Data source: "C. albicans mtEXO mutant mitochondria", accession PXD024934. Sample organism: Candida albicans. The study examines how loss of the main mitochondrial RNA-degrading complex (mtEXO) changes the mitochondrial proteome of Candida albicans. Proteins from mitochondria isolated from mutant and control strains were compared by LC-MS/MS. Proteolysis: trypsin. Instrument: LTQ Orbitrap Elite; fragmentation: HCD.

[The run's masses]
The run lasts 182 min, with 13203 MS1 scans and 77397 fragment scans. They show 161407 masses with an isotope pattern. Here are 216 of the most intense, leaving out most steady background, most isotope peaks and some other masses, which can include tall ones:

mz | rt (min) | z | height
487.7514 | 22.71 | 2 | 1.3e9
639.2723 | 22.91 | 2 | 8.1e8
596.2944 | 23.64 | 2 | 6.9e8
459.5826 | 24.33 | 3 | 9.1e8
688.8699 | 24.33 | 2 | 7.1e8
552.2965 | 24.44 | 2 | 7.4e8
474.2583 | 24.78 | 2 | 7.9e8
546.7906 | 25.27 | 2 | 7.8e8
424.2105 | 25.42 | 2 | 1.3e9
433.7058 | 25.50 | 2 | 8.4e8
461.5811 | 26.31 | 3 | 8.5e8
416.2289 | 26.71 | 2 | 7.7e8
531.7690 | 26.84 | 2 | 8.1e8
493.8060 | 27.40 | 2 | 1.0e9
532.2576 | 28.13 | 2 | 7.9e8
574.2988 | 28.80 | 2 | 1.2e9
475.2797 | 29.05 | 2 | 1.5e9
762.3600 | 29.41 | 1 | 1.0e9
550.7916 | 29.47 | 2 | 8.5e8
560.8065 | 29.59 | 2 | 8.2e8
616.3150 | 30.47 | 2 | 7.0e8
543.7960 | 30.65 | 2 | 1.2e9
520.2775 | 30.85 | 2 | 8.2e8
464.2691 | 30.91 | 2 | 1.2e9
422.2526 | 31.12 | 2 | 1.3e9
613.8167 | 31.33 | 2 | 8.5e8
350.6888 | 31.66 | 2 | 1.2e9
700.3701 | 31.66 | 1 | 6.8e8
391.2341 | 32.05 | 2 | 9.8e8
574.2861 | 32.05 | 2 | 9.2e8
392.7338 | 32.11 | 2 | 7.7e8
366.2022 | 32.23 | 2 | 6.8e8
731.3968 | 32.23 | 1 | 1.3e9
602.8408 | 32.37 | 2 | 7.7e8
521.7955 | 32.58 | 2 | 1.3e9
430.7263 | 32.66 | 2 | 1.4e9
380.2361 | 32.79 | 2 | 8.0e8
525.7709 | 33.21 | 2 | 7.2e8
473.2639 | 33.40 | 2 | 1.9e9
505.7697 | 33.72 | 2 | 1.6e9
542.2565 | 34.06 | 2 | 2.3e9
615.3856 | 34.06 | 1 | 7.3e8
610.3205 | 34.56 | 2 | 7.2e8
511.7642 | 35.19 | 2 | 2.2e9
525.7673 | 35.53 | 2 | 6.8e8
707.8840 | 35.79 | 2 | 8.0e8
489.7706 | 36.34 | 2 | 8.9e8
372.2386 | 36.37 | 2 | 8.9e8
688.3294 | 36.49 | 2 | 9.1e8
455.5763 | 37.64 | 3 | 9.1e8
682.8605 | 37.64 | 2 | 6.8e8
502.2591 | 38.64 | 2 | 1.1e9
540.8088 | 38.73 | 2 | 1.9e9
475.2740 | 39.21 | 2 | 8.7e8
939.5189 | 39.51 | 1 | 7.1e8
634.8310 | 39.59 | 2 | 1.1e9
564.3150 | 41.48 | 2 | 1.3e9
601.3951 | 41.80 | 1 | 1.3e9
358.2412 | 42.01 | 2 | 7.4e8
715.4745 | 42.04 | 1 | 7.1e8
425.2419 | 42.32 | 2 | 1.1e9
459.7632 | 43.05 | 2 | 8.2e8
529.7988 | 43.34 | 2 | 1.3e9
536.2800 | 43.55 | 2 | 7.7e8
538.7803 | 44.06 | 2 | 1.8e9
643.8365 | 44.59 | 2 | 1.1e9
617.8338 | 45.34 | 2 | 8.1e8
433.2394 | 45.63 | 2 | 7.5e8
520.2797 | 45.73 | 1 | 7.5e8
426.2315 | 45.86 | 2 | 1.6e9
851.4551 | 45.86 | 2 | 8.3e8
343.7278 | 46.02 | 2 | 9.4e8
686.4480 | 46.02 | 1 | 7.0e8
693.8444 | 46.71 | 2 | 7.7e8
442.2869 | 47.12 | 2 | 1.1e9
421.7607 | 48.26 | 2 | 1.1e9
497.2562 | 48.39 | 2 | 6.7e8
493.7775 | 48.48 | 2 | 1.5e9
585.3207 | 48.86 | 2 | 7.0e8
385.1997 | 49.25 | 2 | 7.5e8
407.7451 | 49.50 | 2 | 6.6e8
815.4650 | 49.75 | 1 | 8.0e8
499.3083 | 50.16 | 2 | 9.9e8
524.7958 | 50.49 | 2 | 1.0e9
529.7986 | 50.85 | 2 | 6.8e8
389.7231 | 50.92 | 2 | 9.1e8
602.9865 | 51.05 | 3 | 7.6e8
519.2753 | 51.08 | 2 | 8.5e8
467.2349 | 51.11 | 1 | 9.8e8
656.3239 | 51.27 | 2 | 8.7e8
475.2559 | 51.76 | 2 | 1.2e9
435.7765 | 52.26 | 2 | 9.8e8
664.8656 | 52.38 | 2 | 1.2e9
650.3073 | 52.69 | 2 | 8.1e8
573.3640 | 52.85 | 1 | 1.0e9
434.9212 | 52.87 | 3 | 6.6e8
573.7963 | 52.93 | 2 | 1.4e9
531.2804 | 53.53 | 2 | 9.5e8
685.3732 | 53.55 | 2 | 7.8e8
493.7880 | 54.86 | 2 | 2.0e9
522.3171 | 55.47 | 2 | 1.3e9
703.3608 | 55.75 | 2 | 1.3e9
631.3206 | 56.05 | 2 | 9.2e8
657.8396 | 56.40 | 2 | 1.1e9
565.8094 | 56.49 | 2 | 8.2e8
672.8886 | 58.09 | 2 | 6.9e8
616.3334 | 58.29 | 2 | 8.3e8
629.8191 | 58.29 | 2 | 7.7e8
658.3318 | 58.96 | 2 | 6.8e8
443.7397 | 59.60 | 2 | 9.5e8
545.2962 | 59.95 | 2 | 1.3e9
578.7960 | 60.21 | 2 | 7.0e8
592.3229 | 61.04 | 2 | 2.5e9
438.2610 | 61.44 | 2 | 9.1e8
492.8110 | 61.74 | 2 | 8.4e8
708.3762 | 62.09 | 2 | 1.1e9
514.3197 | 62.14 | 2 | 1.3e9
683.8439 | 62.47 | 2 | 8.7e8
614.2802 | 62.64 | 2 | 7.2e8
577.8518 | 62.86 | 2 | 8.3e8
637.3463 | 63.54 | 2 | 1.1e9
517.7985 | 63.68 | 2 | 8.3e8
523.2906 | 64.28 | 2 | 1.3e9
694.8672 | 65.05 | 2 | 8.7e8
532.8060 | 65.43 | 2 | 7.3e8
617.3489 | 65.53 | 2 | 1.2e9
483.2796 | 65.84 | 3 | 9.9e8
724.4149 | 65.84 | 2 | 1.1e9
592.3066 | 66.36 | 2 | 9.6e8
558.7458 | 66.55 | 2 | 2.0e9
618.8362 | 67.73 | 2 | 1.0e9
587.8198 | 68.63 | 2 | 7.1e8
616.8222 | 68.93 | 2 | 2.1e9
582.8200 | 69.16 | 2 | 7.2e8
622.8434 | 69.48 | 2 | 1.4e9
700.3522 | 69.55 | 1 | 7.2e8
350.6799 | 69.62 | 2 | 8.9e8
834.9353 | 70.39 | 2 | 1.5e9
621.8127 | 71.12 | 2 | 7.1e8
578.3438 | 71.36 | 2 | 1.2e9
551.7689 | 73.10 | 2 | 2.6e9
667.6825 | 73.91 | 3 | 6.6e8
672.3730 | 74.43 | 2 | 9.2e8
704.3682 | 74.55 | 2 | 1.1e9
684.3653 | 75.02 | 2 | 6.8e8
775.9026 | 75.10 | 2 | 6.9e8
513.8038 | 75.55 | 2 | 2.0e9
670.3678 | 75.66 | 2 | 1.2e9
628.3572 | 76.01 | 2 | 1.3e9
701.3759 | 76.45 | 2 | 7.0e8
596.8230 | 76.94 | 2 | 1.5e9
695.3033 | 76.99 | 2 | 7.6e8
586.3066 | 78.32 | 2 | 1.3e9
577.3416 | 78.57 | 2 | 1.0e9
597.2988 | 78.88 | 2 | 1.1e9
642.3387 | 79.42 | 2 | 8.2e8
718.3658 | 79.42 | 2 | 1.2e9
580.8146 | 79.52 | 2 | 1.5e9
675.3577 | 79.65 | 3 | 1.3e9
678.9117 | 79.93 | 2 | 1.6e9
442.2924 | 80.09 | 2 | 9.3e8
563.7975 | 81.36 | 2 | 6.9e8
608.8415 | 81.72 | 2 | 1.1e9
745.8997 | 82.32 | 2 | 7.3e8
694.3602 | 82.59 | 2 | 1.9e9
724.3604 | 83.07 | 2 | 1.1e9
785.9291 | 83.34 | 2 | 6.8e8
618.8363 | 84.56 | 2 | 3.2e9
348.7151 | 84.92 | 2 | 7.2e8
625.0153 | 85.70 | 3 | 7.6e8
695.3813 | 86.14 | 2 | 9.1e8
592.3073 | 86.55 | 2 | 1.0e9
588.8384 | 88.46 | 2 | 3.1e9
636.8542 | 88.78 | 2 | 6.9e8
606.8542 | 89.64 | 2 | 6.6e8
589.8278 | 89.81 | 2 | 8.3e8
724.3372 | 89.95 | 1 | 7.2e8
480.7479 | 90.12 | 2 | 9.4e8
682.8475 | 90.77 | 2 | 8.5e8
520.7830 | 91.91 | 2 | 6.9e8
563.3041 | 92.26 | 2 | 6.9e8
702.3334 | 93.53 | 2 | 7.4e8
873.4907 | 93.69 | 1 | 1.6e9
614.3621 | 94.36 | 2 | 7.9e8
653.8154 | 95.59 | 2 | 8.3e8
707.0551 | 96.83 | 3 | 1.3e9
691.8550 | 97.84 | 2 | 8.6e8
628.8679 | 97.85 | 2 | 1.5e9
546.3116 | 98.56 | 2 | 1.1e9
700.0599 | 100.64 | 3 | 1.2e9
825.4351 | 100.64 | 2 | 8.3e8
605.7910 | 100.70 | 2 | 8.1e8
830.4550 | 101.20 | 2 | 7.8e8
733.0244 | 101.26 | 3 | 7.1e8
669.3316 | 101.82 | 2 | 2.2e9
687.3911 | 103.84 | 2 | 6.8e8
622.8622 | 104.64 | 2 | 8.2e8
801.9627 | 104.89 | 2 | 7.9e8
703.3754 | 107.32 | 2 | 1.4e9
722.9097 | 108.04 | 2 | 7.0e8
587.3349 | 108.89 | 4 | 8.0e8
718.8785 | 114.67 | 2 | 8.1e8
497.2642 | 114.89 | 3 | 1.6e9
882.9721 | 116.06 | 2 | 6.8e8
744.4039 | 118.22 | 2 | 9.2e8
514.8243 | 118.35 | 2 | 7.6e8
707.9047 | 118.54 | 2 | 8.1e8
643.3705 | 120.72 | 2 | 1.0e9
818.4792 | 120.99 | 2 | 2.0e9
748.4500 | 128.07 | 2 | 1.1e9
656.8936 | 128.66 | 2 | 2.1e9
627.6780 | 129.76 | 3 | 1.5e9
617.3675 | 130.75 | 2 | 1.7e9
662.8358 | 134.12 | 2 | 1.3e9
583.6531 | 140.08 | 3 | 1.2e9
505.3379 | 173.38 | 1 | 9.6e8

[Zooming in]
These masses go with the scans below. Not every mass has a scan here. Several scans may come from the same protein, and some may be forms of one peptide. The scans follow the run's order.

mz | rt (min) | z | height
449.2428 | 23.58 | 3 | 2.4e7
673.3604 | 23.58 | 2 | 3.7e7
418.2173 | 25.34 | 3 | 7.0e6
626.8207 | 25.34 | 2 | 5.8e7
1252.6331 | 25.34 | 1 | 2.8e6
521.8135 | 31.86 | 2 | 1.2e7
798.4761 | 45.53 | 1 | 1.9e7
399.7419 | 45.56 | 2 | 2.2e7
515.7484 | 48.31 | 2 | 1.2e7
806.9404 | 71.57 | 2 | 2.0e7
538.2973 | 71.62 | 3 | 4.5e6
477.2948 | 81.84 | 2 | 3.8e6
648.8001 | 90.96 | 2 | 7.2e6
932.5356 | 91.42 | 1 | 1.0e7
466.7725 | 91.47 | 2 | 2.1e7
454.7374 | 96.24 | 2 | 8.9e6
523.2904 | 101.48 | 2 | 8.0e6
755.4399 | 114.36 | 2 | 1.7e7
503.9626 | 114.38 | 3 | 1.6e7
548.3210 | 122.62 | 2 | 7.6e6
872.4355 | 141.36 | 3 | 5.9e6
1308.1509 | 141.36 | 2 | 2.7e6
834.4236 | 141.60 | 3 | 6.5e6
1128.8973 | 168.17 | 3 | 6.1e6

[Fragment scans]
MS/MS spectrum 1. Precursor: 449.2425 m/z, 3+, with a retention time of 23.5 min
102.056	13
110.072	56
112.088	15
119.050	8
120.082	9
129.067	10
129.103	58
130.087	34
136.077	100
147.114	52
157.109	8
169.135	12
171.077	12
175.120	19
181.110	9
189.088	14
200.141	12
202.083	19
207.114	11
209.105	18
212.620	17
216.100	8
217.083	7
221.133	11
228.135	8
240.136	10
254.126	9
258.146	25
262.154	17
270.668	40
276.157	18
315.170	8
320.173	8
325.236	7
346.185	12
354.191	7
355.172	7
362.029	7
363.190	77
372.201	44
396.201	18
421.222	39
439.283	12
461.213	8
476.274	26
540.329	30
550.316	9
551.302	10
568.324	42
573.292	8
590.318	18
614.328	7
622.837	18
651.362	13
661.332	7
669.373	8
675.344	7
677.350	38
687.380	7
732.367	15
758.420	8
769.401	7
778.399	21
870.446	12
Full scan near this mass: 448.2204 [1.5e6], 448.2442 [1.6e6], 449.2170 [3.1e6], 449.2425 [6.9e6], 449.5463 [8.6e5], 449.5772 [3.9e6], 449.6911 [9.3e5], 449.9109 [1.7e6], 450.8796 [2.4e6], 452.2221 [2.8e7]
Putative IDs: {"TNRPVTSNISEK": "confident"}
Protein: Mitochondrial fusion and transport protein UGO1 (CAALFM_C504170WA, A0A1D8PNW6)
Fragment assignments: 363.190 (y3); 129.103 (y1-H2O); 147.114 (y1); 372.201 (b3); 568.324 (b5); 677.350 (y6); 130.087 (y1-NH3); 540.329 (a5); 476.274 (y4); 258.146 (y2-H2O); 778.399 (y7); 202.083 (internal SN); 276.157 (y2); 590.318 (y5); 622.837 (y11 2+); 112.088 (immonium R-NH3); 189.088 (internal TS); 651.362 (b6-H2O); 102.056 (immonium E); 870.446 (b8); 171.077 (internal TS-H2O); 200.141 (internal NI-CO); 551.302 (b5-NH3); 550.316 (b5-H2O); 216.100 (b2); 669.373 (b6); 228.135 (internal NI); 573.292 (y5-NH3); 315.170 (internal SNI); 217.083 (internal SE); 614.328 (y11-NH3 2+); 355.172 (b3-NH3); 354.191 (b3-H2O)

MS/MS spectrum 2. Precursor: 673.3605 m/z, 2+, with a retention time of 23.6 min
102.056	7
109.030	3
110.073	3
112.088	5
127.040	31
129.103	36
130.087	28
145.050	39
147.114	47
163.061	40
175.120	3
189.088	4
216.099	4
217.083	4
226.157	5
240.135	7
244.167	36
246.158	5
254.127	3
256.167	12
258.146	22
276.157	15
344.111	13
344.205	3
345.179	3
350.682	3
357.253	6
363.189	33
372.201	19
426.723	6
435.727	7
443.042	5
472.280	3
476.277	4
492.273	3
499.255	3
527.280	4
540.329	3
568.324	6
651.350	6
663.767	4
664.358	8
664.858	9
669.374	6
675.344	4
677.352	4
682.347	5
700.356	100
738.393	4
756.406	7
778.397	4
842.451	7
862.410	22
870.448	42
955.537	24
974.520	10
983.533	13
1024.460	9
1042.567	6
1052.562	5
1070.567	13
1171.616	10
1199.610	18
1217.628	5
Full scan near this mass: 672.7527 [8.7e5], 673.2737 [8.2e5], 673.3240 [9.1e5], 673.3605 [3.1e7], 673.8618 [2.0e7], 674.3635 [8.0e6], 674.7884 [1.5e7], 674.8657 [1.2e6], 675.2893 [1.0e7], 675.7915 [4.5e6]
The same neutral mass as scan 1, at another charge and at about the same time. Recurring here: that scan's b6, b8, y1, y2, y3, y4, y6 and y7.
Putative IDs: {"TNRPVTSNISEK": "confident"}
Protein: Mitochondrial fusion and transport protein UGO1 (CAALFM_C504170WA, A0A1D8PNW6)
Fragment assignments: 147.114 (y1); 870.448 (b8); 129.103 (y1-H2O); 363.189 (y3); 130.087 (y1-NH3); 955.537 (a9); 258.146 (y2-H2O); 372.201 (b3); 1199.610 (b11); 276.157 (y2); 983.533 (b9); 1070.567 (b10); 974.520 (y9); 1171.616 (a11); 664.858 (p-H2O 2+ iso1); 664.358 (p-H2O 2+); 756.406 (b7); 102.056 (immonium E); 842.451 (a8); 435.727 (b8 2+); 568.324 (b5); 1042.567 (a10); 669.374 (b6); 426.723 (b8-H2O 2+); 1052.562 (b10-H2O); 112.088 (immonium R-NH3); 217.083 (internal SE); 216.099 (b2); 778.397 (y7); 677.352 (y6); 189.088 (internal TS); 476.277 (y4); 738.393 (b7-H2O); 345.179 (y3-H2O); 540.329 (a5); 492.273 (b9 2+); 499.255 (internal PVTSN); 344.205 (a3)

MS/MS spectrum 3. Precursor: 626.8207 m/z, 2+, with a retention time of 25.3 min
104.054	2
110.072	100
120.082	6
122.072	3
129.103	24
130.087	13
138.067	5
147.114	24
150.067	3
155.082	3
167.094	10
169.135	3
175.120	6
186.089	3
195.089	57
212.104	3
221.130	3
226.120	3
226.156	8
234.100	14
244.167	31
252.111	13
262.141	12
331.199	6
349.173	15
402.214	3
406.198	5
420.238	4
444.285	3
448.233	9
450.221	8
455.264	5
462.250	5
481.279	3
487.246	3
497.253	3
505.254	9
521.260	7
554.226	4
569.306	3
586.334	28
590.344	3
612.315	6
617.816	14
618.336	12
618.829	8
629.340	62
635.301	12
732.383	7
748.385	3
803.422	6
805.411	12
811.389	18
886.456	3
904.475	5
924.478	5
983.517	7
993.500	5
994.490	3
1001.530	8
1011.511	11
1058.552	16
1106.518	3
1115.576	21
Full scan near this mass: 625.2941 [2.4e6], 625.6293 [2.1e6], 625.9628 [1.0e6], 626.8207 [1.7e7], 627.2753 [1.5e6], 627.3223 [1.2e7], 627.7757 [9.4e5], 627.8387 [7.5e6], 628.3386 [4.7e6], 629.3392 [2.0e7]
Putative IDs: {"HGGPVGINATSDK": "confident"}
Protein: Mitochondrial fusion and transport protein UGO1 (CAALFM_C504170WA, A0A1D8PNW6)
Fragment assignments: 110.072 (immonium H); 195.089 (b2); 129.103 (y1-H2O); 147.114 (y1); 1115.576 (y12); 1058.552 (y11); 349.173 (y3); 234.100 (b3-H2O); 617.816 (p-H2O 2+); 130.087 (y1-NH3); 252.111 (b3); 618.336 (b7); 635.301 (y6); 262.141 (y2); 805.411 (y8); 167.094 (a2); 448.233 (b5); 505.254 (b6); 1001.530 (y10); 450.221 (y4); 521.260 (y5); 732.383 (b8); 983.517 (y10-H2O); 803.422 (b9); 904.475 (b10); 420.238 (a5); 1106.518 (b12); 212.104 (internal GGP); 590.344 (a7); 886.456 (b10-H2O); 487.246 (b6-H2O); 402.214 (b9 2+); 155.082 (internal GP); 748.385 (y7); 186.089 (internal NA); 481.279 (internal PVGIN)

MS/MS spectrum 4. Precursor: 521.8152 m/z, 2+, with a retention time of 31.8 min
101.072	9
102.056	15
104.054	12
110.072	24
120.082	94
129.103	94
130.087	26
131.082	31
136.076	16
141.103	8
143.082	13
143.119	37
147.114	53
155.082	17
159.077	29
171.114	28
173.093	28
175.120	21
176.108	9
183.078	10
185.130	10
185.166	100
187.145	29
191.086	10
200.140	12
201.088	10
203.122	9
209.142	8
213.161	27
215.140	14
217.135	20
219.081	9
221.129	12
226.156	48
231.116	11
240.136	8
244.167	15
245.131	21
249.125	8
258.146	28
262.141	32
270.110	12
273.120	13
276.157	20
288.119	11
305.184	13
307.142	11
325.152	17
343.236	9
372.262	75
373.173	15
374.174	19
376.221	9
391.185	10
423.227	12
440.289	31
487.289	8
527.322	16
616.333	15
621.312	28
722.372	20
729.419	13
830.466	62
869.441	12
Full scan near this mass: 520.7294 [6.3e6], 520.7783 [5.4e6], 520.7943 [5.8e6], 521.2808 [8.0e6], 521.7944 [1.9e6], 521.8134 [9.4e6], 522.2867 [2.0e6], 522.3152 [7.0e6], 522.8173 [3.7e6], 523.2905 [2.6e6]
Putative IDs: {"VITIEDPKK": "confident"}
Protein: Mitochondrial fusion and transport protein UGO1 (CAALFM_C504170WA, A0A1D8PNW6)
Fragment assignments: 185.166 (a2); 129.103 (y1-H2O); 372.262 (y3); 830.466 (y7); 147.114 (y1); 213.161 (b2); 130.087 (y1-NH3); 102.056 (immonium E); 616.333 (y5); 729.419 (y6); 487.289 (y4)
Looks chimeric with: VAFTGSTATGK/2 at m/z 520.28, with 171.114 (b2); 305.184 (y3); 376.221 (y4); 722.372 (y8); 869.441 (y9)

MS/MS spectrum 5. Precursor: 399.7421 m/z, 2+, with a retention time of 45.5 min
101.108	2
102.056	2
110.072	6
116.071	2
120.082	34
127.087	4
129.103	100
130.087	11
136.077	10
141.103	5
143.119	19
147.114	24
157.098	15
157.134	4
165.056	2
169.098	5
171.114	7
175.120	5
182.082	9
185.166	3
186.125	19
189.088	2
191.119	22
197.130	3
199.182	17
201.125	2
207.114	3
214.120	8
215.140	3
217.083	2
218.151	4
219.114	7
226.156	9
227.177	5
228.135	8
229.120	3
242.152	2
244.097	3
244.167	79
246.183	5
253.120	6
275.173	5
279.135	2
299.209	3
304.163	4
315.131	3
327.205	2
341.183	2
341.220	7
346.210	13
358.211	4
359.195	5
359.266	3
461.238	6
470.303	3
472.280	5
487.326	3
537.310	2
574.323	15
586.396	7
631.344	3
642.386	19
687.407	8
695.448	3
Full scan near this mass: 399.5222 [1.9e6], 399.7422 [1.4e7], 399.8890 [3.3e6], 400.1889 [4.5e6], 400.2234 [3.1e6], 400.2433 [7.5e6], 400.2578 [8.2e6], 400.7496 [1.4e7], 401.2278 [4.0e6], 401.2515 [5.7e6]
Putative IDs: {"GVGIIDPK": "confident"}
Protein: Mitochondrial fusion and transport protein UGO1 (CAALFM_C504170WA, A0A1D8PNW6)
Fragment assignments: 129.103 (a2); 244.167 (y2); 147.114 (y1); 143.119 (internal GI-CO); 186.125 (a3); 642.386 (y6); 199.182 (internal II-CO); 157.098 (b2); 130.087 (y1-NH3); 226.156 (y2-H2O); 214.120 (b3); 171.114 (internal GI); 472.280 (y4); 227.177 (internal II); 359.195 (y3); 229.120 (internal ID); 299.209 (a4); 537.310 (b6-H2O); 101.108 (immonium K); 201.125 (internal ID-CO); 341.183 (y3-H2O); 327.205 (b4)

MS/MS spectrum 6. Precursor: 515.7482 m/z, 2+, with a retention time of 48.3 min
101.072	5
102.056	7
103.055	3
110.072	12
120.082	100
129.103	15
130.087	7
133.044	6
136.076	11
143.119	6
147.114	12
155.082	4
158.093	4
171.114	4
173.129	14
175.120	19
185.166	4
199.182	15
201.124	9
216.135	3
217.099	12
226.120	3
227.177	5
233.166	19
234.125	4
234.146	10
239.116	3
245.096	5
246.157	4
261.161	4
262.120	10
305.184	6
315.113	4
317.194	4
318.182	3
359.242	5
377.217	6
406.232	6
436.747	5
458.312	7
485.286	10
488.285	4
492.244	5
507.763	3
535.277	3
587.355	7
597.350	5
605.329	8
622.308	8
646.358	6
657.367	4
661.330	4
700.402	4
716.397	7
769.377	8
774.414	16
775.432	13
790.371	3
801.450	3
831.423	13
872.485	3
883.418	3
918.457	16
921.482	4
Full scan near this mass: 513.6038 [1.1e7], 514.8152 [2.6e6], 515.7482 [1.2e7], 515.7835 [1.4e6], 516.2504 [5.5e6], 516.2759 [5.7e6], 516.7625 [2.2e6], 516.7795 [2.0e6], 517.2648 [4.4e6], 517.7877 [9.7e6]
Putative IDs: {"FNFSETASK": "confident"}
Protein: Mitochondrial fusion and transport protein UGO1 (CAALFM_C504170WA, A0A1D8PNW6)
Fragment assignments: 120.082 (immonium F); 129.103 (y1-H2O); 147.114 (y1); 262.120 (b2); 234.146 (y2); 769.377 (y7); 622.308 (y6); 102.056 (immonium E); 130.087 (y1-NH3); 406.232 (y4); 305.184 (y3); 245.096 (b2-NH3); 234.125 (a2); 883.418 (y8); 535.277 (y5); 216.135 (y2-H2O)

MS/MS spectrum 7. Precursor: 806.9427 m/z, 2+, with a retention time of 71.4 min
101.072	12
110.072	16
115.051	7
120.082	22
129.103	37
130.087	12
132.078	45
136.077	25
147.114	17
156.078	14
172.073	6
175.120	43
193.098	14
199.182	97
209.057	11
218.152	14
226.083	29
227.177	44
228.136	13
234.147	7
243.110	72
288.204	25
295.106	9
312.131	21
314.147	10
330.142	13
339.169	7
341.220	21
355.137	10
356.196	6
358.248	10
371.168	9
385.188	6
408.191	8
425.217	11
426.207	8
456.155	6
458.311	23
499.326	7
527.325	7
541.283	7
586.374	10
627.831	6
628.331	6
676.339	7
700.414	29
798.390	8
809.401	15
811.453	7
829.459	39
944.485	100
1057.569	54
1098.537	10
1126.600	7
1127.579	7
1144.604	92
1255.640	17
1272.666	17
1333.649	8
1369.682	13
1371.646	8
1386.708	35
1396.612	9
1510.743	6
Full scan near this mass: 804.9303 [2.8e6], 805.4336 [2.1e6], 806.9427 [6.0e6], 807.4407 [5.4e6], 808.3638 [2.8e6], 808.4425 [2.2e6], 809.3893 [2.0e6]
Putative IDs: {"LINQSIDENQGIIR": "confident"}
Protein: Mitochondrial fusion and transport protein UGO1 (CAALFM_C504170WA, A0A1D8PNW6)
Fragment assignments: 944.485 (y8); 199.182 (a2); 1144.604 (y10); 243.110 (internal NQ); 1057.569 (y9); 227.177 (b2); 175.120 (y1); 829.459 (y7); 1386.708 (y12); 700.414 (y6); 288.204 (y2); 458.311 (y4); 312.131 (internal NQS-H2O); 341.220 (b3); 1272.666 (y11); 1255.640 (y11-NH3); 1369.682 (y12-NH3); 330.142 (internal NQS); 228.136 (internal IN); 101.072 (immonium Q); 586.374 (y5); 811.453 (y7-H2O); 1126.600 (y10-H2O); 1127.579 (y10-NH3); 628.331 (y11-H2O 2+ iso1); 356.196 (internal INQ); 627.831 (y11-H2O 2+)

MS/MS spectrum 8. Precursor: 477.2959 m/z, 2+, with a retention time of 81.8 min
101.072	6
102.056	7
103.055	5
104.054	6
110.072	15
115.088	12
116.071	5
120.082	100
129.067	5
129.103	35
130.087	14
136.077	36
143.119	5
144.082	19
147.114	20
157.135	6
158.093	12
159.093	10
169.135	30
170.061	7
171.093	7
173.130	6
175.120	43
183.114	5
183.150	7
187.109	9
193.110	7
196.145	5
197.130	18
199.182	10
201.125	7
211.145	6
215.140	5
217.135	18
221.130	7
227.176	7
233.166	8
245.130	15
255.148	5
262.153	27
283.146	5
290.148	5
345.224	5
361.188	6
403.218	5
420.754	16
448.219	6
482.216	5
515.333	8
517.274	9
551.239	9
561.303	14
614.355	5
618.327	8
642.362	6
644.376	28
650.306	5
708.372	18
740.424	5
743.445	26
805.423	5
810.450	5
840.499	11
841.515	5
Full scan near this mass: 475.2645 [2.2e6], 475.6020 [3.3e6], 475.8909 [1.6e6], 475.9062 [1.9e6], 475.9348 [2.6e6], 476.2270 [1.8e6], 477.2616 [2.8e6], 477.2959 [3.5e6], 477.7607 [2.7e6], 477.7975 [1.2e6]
Putative IDs: {"LPVENLLR": "confident"}
Protein: Mitochondrial fusion and transport protein UGO1 (CAALFM_C504170WA, A0A1D8PNW6)
Fragment assignments: 175.120 (y1); 644.376 (y5); 743.445 (y6); 420.754 (y7 2+); 158.093 (y1-NH3); 840.499 (y7); 515.333 (y4); 102.056 (immonium E); 183.150 (a2); 211.145 (b2)

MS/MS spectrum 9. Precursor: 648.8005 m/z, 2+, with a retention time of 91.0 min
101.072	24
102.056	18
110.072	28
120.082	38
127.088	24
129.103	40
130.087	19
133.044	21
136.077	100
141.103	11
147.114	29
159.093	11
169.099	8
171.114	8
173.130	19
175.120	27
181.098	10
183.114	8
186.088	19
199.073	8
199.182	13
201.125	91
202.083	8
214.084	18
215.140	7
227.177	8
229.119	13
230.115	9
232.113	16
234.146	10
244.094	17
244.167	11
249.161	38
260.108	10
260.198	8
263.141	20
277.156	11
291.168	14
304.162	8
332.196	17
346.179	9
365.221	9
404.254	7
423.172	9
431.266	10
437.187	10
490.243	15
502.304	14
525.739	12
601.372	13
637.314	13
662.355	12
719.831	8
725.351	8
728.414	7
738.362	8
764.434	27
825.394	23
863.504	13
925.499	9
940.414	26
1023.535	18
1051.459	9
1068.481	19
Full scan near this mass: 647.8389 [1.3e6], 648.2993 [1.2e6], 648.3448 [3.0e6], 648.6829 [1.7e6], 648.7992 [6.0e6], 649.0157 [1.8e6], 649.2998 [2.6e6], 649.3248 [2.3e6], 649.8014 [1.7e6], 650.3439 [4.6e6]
Putative IDs: {"DIQDSTFWER": "confident"}
Protein: Mitochondrial fusion and transport protein UGO1 (CAALFM_C504170WA, A0A1D8PNW6)
Fragment assignments: 201.125 (a2); 120.082 (immonium F); 175.120 (y1); 940.414 (y7); 101.072 (immonium Q); 825.394 (y6); 1068.481 (y8); 102.056 (immonium E); 490.243 (y3); 637.314 (y4); 229.119 (b2); 525.739 (y8-H2O 2+); 159.093 (immonium W); 1051.459 (y8-NH3); 738.362 (y5); 304.162 (y2)

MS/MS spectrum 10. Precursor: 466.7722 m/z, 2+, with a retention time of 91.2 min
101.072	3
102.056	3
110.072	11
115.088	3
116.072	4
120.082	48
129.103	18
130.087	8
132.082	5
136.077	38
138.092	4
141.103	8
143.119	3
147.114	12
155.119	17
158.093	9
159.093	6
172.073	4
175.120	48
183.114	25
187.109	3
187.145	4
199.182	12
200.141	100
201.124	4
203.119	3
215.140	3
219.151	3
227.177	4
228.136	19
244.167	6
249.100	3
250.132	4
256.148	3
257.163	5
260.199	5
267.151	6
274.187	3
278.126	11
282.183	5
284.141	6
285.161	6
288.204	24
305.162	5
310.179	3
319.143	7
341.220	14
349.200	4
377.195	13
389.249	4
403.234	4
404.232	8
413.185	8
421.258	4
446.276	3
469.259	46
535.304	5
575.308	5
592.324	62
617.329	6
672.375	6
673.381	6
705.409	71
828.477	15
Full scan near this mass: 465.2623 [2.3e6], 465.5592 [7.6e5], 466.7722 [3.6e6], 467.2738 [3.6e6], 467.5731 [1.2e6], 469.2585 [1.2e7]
Putative IDs: {"NLLGNFVR": "confident"}
Protein: Mitochondrial fusion and transport protein UGO1 (CAALFM_C504170WA, A0A1D8PNW6)
Fragment assignments: 200.141 (a2); 705.409 (y6); 592.324 (y5); 120.082 (immonium F); 175.120 (y1); 228.136 (b2); 341.220 (b3); 199.182 (internal LL-CO); 158.093 (y1-NH3); 404.232 (y3-NH3); 319.143 (internal GNF); 257.163 (y2-NH3); 535.304 (y4); 172.073 (internal GN); 227.177 (internal LL); 421.258 (y3); 274.187 (y2)

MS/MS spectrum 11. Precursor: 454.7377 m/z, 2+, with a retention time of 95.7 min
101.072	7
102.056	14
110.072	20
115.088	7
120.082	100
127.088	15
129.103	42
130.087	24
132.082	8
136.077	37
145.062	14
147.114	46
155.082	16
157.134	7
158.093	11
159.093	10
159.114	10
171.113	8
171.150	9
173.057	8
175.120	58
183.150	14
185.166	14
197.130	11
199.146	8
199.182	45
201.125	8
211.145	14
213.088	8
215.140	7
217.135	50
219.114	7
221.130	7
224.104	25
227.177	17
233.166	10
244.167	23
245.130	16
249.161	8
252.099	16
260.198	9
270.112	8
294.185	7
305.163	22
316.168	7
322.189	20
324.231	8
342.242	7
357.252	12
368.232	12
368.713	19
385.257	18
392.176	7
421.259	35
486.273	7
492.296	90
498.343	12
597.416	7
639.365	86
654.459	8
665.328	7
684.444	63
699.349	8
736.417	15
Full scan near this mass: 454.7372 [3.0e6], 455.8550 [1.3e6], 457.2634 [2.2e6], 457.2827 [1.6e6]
Putative IDs: {"DGPFAVFR": "confident"}
Protein: Mitochondrial fusion and transport protein UGO1 (CAALFM_C504170WA, A0A1D8PNW6)
Fragment assignments: 120.082 (immonium F); 492.296 (y4); 639.365 (y5); 175.120 (y1); 421.259 (y3); 305.163 (y2-NH3); 322.189 (y2); 368.713 (y6 2+); 252.099 (b3-H2O); 736.417 (y6); 145.062 (a2); 158.093 (y1-NH3); 173.057 (b2); 270.112 (b3); 316.168 (internal PFA)

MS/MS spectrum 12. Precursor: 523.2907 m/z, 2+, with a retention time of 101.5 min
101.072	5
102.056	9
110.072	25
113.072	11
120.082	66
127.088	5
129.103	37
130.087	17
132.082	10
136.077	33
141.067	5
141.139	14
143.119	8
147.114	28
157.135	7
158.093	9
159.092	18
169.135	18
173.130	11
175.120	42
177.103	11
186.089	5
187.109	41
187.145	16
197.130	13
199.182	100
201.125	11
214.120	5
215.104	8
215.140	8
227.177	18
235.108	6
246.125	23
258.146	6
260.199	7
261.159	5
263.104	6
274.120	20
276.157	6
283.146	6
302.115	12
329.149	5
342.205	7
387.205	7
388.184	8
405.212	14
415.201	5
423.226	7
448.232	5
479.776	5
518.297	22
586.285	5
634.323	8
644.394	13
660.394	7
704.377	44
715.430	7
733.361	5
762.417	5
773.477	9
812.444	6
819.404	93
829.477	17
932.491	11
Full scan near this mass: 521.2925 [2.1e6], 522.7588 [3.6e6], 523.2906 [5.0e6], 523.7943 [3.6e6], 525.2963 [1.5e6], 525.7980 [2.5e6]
Putative IDs: {"LIDWLTER": "confident"}
Protein: Geranylgeranyl transferase type-2 subunit beta (BET2, O93830)
Fragment assignments: 199.182 (a2); 819.404 (y6); 704.377 (y5); 175.120 (y1); 518.297 (y4); 227.177 (b2); 159.092 (immonium W); 405.212 (y3); 932.491 (y7); 102.056 (immonium E); 158.093 (y1-NH3); 388.184 (y3-NH3); 342.205 (b3); 387.205 (y3-H2O); 415.201 (internal IDW)

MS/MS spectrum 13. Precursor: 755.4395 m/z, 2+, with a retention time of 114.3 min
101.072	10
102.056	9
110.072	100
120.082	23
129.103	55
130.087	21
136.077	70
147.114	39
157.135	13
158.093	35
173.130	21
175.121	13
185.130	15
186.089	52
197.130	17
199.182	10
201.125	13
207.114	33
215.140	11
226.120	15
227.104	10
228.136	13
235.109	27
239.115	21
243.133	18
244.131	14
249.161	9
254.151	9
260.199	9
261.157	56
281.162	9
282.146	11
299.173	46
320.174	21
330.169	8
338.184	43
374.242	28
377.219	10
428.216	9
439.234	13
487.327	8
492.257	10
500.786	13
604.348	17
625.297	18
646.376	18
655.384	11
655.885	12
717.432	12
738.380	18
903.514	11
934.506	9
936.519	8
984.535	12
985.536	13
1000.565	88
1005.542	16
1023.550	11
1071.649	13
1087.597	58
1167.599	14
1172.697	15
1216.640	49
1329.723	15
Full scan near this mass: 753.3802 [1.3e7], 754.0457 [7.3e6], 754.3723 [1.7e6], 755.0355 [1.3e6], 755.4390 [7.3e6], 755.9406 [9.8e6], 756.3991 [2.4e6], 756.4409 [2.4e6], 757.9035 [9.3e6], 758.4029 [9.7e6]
Putative IDs: {"SLHTADILTAIINK": "confident"}
Protein: Mitochondrial fusion and transport protein UGO1 (CAALFM_C504170WA, A0A1D8PNW6)
Fragment assignments: 110.072 (immonium H); 261.157 (y2); 129.103 (y1-H2O); 338.184 (b3); 147.114 (y1); 374.242 (y3); 320.174 (b3-H2O); 130.087 (y1-NH3); 173.130 (a2); 625.297 (b6); 646.376 (y12-H2O 2+); 738.380 (b7); 1005.542 (b10-H2O); 1172.697 (y11); 244.131 (y2-NH3); 201.125 (b2); 439.234 (b4); 1071.649 (y10); 655.885 (y12 2+ iso1); 1023.550 (b10); 655.384 (y12 2+); 492.257 (b5-H2O); 934.506 (b9-H2O); 487.327 (y4)

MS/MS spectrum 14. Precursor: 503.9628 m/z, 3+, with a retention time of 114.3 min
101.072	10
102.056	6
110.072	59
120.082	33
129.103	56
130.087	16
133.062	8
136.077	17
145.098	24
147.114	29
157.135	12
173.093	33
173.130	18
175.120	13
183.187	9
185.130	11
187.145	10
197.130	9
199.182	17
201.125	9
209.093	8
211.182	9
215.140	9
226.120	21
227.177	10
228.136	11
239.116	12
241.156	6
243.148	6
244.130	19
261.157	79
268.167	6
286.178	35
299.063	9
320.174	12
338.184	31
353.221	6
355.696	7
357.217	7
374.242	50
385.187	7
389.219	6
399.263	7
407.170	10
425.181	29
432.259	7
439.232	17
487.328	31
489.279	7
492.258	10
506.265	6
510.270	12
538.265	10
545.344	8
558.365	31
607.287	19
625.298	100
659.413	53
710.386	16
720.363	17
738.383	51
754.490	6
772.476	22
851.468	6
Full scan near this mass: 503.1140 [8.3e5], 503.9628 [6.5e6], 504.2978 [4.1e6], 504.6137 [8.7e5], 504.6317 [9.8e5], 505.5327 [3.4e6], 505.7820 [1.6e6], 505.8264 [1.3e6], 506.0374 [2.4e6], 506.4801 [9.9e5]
Same neutral mass as scan 13, in a different charge state and at about the same time. The peaks in common include that scan's b3, b4, b6, b7, y1, y2, y3 and y4.
Putative IDs: {"SLHTADILTAIINK": "confident"}
Protein: Mitochondrial fusion and transport protein UGO1 (CAALFM_C504170WA, A0A1D8PNW6)
Fragment assignments: 625.298 (b6); 261.157 (y2); 110.072 (immonium H); 129.103 (y1-H2O); 659.413 (y6); 738.383 (b7); 374.242 (y3); 286.178 (internal LTA); 173.093 (internal TA); 487.328 (y4); 338.184 (b3); 558.365 (y5); 425.181 (internal HTAD); 147.114 (y1); 145.098 (internal TA-CO); 244.130 (y2-NH3); 607.287 (b6-H2O); 173.130 (a2); 439.232 (b4); 199.182 (internal IL-CO); 710.386 (a7); 130.087 (y1-NH3); 320.174 (b3-H2O); 239.116 (internal HT); 510.270 (b5); 157.135 (internal AI-CO); 228.136 (internal IN); 185.130 (internal AI); 227.177 (internal IL); 187.145 (internal LT-CO); 492.258 (b5-H2O); 215.140 (internal LT); 201.125 (b2); 197.130 (internal LT-H2O); 399.263 (internal ILTA); 357.217 (y3-NH3); 268.167 (internal LTA-H2O); 243.148 (y2-H2O); 754.490 (y7-H2O); 851.468 (b8)

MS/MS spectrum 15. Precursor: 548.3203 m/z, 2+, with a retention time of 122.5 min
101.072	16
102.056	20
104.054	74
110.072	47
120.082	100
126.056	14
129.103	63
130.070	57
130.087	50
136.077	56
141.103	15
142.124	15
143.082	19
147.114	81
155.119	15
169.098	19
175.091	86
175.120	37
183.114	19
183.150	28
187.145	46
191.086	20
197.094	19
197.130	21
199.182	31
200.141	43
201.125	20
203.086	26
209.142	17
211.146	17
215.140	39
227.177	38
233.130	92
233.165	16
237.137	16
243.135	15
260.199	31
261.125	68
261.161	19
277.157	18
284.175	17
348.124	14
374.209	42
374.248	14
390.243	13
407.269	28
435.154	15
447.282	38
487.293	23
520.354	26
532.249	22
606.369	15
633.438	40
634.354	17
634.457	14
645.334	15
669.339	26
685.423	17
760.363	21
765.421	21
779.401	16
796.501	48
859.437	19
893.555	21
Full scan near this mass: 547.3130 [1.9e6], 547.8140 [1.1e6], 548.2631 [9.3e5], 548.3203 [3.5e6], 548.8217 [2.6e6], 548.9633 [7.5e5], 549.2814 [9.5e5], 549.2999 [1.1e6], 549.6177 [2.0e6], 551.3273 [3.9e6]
Putative IDs: {"MAPYILFIK": "confident"}
Protein: Mitochondrial fusion and transport protein UGO1 (CAALFM_C504170WA, A0A1D8PNW6)
Fragment assignments: 120.082 (immonium F); 175.091 (a2); 147.114 (y1); 104.054 (immonium M); 129.103 (y1-H2O); 136.077 (immonium Y); 130.087 (y1-NH3); 796.501 (y6); 374.209 (internal PYI); 633.438 (y5); 447.282 (y7 2+); 260.199 (y2); 407.269 (y3); 203.086 (b2); 520.354 (y4); 487.293 (internal PYIL); 893.555 (y7); 374.248 (internal ILF); 390.243 (y3-NH3)

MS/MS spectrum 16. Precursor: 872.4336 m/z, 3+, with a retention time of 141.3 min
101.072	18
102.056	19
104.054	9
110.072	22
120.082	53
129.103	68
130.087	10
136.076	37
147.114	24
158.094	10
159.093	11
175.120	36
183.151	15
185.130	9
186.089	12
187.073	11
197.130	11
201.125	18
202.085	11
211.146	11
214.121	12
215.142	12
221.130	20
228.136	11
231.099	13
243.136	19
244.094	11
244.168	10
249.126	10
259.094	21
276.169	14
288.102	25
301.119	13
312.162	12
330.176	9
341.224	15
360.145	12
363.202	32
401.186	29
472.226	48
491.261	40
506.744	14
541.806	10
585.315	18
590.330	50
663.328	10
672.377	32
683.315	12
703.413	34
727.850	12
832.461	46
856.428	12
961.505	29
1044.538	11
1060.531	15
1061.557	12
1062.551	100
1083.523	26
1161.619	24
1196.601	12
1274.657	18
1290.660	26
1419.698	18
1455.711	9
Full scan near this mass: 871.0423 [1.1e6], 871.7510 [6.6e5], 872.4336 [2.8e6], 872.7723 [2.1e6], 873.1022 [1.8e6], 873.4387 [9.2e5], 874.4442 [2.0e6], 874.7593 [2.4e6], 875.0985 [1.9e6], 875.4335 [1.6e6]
Putative IDs: {"NSKPLNENDALEEVTEEIVQSTR": "confident"}
Protein: Mitochondrial fusion and transport protein UGO1 (CAALFM_C504170WA, A0A1D8PNW6)
Fragment assignments: 1062.551 (y9); 590.330 (y5); 832.461 (y7); 491.261 (y4); 175.120 (y1); 703.413 (y6); 363.202 (y3); 961.505 (y8); 1083.523 (b10); 1290.660 (y11); 1161.619 (y10); 259.094 (internal EE); 102.056 (immonium E); 243.136 (internal LE); 201.125 (internal VT); 1419.698 (y12); 101.072 (immonium Q); 183.151 (internal PL-CO); 341.224 (internal IVQ); 276.169 (y2); 506.744 (b9 2+); 301.119 (internal NDA); 231.099 (internal TE); 215.142 (internal LE-CO); 727.850 (b13 2+); 360.145 (internal TEE); 1196.601 (b11); 214.121 (b4 2+); 1044.538 (y9-H2O); 202.085 (b2); 187.073 (internal DA); 211.146 (internal PL); 228.136 (internal LN); 244.094 (internal NE); 158.094 (y1-NH3); 663.328 (b12 2+); 330.176 (b3); 185.130 (internal AL)

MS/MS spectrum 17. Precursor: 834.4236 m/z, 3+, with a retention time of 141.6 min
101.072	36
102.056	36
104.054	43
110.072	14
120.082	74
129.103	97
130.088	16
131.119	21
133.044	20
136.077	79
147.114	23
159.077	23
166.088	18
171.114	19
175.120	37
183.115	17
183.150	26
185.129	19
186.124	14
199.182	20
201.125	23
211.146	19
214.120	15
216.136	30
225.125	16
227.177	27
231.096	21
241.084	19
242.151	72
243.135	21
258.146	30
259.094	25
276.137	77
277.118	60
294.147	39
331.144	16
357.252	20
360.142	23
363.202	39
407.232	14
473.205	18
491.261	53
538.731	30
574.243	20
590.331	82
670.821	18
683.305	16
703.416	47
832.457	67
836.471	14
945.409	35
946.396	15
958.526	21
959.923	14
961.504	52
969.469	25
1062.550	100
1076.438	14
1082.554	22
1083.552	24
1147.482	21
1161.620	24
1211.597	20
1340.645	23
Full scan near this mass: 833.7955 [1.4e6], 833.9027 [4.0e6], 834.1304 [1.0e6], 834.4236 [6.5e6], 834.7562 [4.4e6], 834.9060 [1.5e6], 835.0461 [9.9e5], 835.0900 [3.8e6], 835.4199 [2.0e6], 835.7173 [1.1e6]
Compared with scan 16, this peptide measures about 114.03 Da lighter. The peaks in common include scan 16's y3, y4, y5, y6, y7, y8, y9 and y10. Moved by the same mass, divided by the ion's charge: that scan's b11 to 1082.554 (b10 here), b13 2+ to 670.821 (b12 2+ here).
Putative IDs: {"SKPLNENDALEEVTEEIVQSTR": "confident"}
Protein: Mitochondrial fusion and transport protein UGO1 (CAALFM_C504170WA, A0A1D8PNW6)
Fragment assignments: 1062.550 (y9); 590.331 (y5); 832.457 (y7); 491.261 (y4); 961.504 (y8); 703.416 (y6); 363.202 (y3); 175.120 (y1); 102.056 (immonium E); 101.072 (immonium Q); 216.136 (b2); 969.469 (b9); 1083.552 (b10 iso1); 1161.620 (y10); 360.142 (internal TEE); 1340.645 (b12); 1082.554 (b10); 1211.597 (b11); 670.821 (b12 2+); 683.305 (internal PLNEND)

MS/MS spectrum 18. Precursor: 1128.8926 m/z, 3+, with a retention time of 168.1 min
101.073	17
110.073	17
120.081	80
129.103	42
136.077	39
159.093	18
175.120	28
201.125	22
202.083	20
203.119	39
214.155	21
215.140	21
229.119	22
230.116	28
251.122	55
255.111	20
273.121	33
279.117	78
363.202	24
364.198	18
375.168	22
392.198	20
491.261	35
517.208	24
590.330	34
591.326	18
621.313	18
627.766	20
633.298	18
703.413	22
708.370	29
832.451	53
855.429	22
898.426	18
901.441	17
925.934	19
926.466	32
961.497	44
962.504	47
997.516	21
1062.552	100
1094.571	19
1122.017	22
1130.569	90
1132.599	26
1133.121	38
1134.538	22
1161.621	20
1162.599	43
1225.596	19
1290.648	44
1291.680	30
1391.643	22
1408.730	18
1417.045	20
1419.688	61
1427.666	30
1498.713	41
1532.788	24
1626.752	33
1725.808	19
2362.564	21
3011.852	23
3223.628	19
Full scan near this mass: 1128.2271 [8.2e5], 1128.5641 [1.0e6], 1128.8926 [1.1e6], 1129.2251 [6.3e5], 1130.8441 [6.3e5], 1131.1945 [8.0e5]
Putative IDs: {"FMITQFNSKPLNENDALEEVTEEIVQSTR at M+2": "leaning", "FMITQFNSKPLNEN(deam)DALEEVTEEIVQSTR at M+1": "doubtful", "FMITQFNSKPLN(deam)ENDALEEVTEEIVQSTR at M+1": "doubtful", "FMITQFN(deam)SKPLNENDALEEVTEEIVQSTR at M+1": "doubtful"}
Protein: Mitochondrial fusion and transport protein UGO1 (CAALFM_C504170WA, A0A1D8PNW6)
Fragment assignments (first sequence): 1062.552 (y9); 120.081 (immonium F); 279.117 (b2); 1419.688 (y12); 251.122 (a2); 832.451 (y7); 962.504 (y8 iso1); 1290.648 (y11); 961.497 (y8); 491.261 (y4); 590.330 (y5); 175.120 (y1); 230.116 (internal TQ); 363.202 (y3); 1532.788 (y13); 703.413 (y6); 201.125 (internal VT); 1134.538 (y20-H2O 2+); 229.119 (internal EV); 215.140 (internal IT); 1161.621 (y10); 202.083 (internal NS); 392.198 (b3); 925.934 (b16 2+); 364.198 (a3); 621.313 (b5); 101.073 (immonium Q)

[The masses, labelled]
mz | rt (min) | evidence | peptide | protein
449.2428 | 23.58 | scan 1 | TNRPVTSNISEK | Mitochondrial fusion and transport protein UGO1 (A0A1D8PNW6)
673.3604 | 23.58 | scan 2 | TNRPVTSNISEK | Mitochondrial fusion and transport protein UGO1 (A0A1D8PNW6)
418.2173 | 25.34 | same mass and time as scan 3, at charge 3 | HGGPVGINATSDK | Mitochondrial fusion and transport protein UGO1 (A0A1D8PNW6)
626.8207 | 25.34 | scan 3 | HGGPVGINATSDK | Mitochondrial fusion and transport protein UGO1 (A0A1D8PNW6)
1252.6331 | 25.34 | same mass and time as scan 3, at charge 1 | HGGPVGINATSDK | Mitochondrial fusion and transport protein UGO1 (A0A1D8PNW6)
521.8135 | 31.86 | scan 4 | VITIEDPKK | Mitochondrial fusion and transport protein UGO1 (A0A1D8PNW6)
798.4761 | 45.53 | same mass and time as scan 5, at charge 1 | GVGIIDPK | Mitochondrial fusion and transport protein UGO1 (A0A1D8PNW6)
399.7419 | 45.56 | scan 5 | GVGIIDPK | Mitochondrial fusion and transport protein UGO1 (A0A1D8PNW6)
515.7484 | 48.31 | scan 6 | FNFSETASK | Mitochondrial fusion and transport protein UGO1 (A0A1D8PNW6)
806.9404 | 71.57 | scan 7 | LINQSIDENQGIIR | Mitochondrial fusion and transport protein UGO1 (A0A1D8PNW6)
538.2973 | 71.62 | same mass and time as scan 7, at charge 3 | LINQSIDENQGIIR | Mitochondrial fusion and transport protein UGO1 (A0A1D8PNW6)
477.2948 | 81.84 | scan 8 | LPVENLLR | Mitochondrial fusion and transport protein UGO1 (A0A1D8PNW6)
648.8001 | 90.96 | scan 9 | DIQDSTFWER | Mitochondrial fusion and transport protein UGO1 (A0A1D8PNW6)
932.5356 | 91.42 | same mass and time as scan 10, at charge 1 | NLLGNFVR | Mitochondrial fusion and transport protein UGO1 (A0A1D8PNW6)
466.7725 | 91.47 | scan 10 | NLLGNFVR | Mitochondrial fusion and transport protein UGO1 (A0A1D8PNW6)
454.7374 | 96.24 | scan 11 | DGPFAVFR | Mitochondrial fusion and transport protein UGO1 (A0A1D8PNW6)
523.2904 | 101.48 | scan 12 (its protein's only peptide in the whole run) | LIDWLTER | BET2 (rests on one peptide)
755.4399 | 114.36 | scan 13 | SLHTADILTAIINK | Mitochondrial fusion and transport protein UGO1 (A0A1D8PNW6)
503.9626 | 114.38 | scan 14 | SLHTADILTAIINK | Mitochondrial fusion and transport protein UGO1 (A0A1D8PNW6)
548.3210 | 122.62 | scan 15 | MAPYILFIK | Mitochondrial fusion and transport protein UGO1 (A0A1D8PNW6)
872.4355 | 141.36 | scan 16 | NSKPLNENDALEEVTEEIVQSTR | Mitochondrial fusion and transport protein UGO1 (A0A1D8PNW6)
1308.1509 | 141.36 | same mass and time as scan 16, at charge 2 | NSKPLNENDALEEVTEEIVQSTR | Mitochondrial fusion and transport protein UGO1 (A0A1D8PNW6)
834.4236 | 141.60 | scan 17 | SKPLNENDALEEVTEEIVQSTR | Mitochondrial fusion and transport protein UGO1 (A0A1D8PNW6)
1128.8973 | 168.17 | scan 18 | FMITQFNSKPLNENDALEEVTEEIVQSTR at M+2 (uncertain) | Mitochondrial fusion and transport protein UGO1 (A0A1D8PNW6)

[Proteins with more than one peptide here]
- Scans 1, 2, 3, 4, 5, 6, 7, 8, 9, 10, 11, 13, 14, 15, 16, 17 and 18: 15 peptides of Mitochondrial fusion and transport protein UGO1 (CAALFM_C504170WA, A0A1D8PNW6). These scans cover residues 31-64, 69-81, 104-111, 134-142, 249-270, 341-369, 407-415, 443-450, 468-476 and 488-497 of its 535 residues.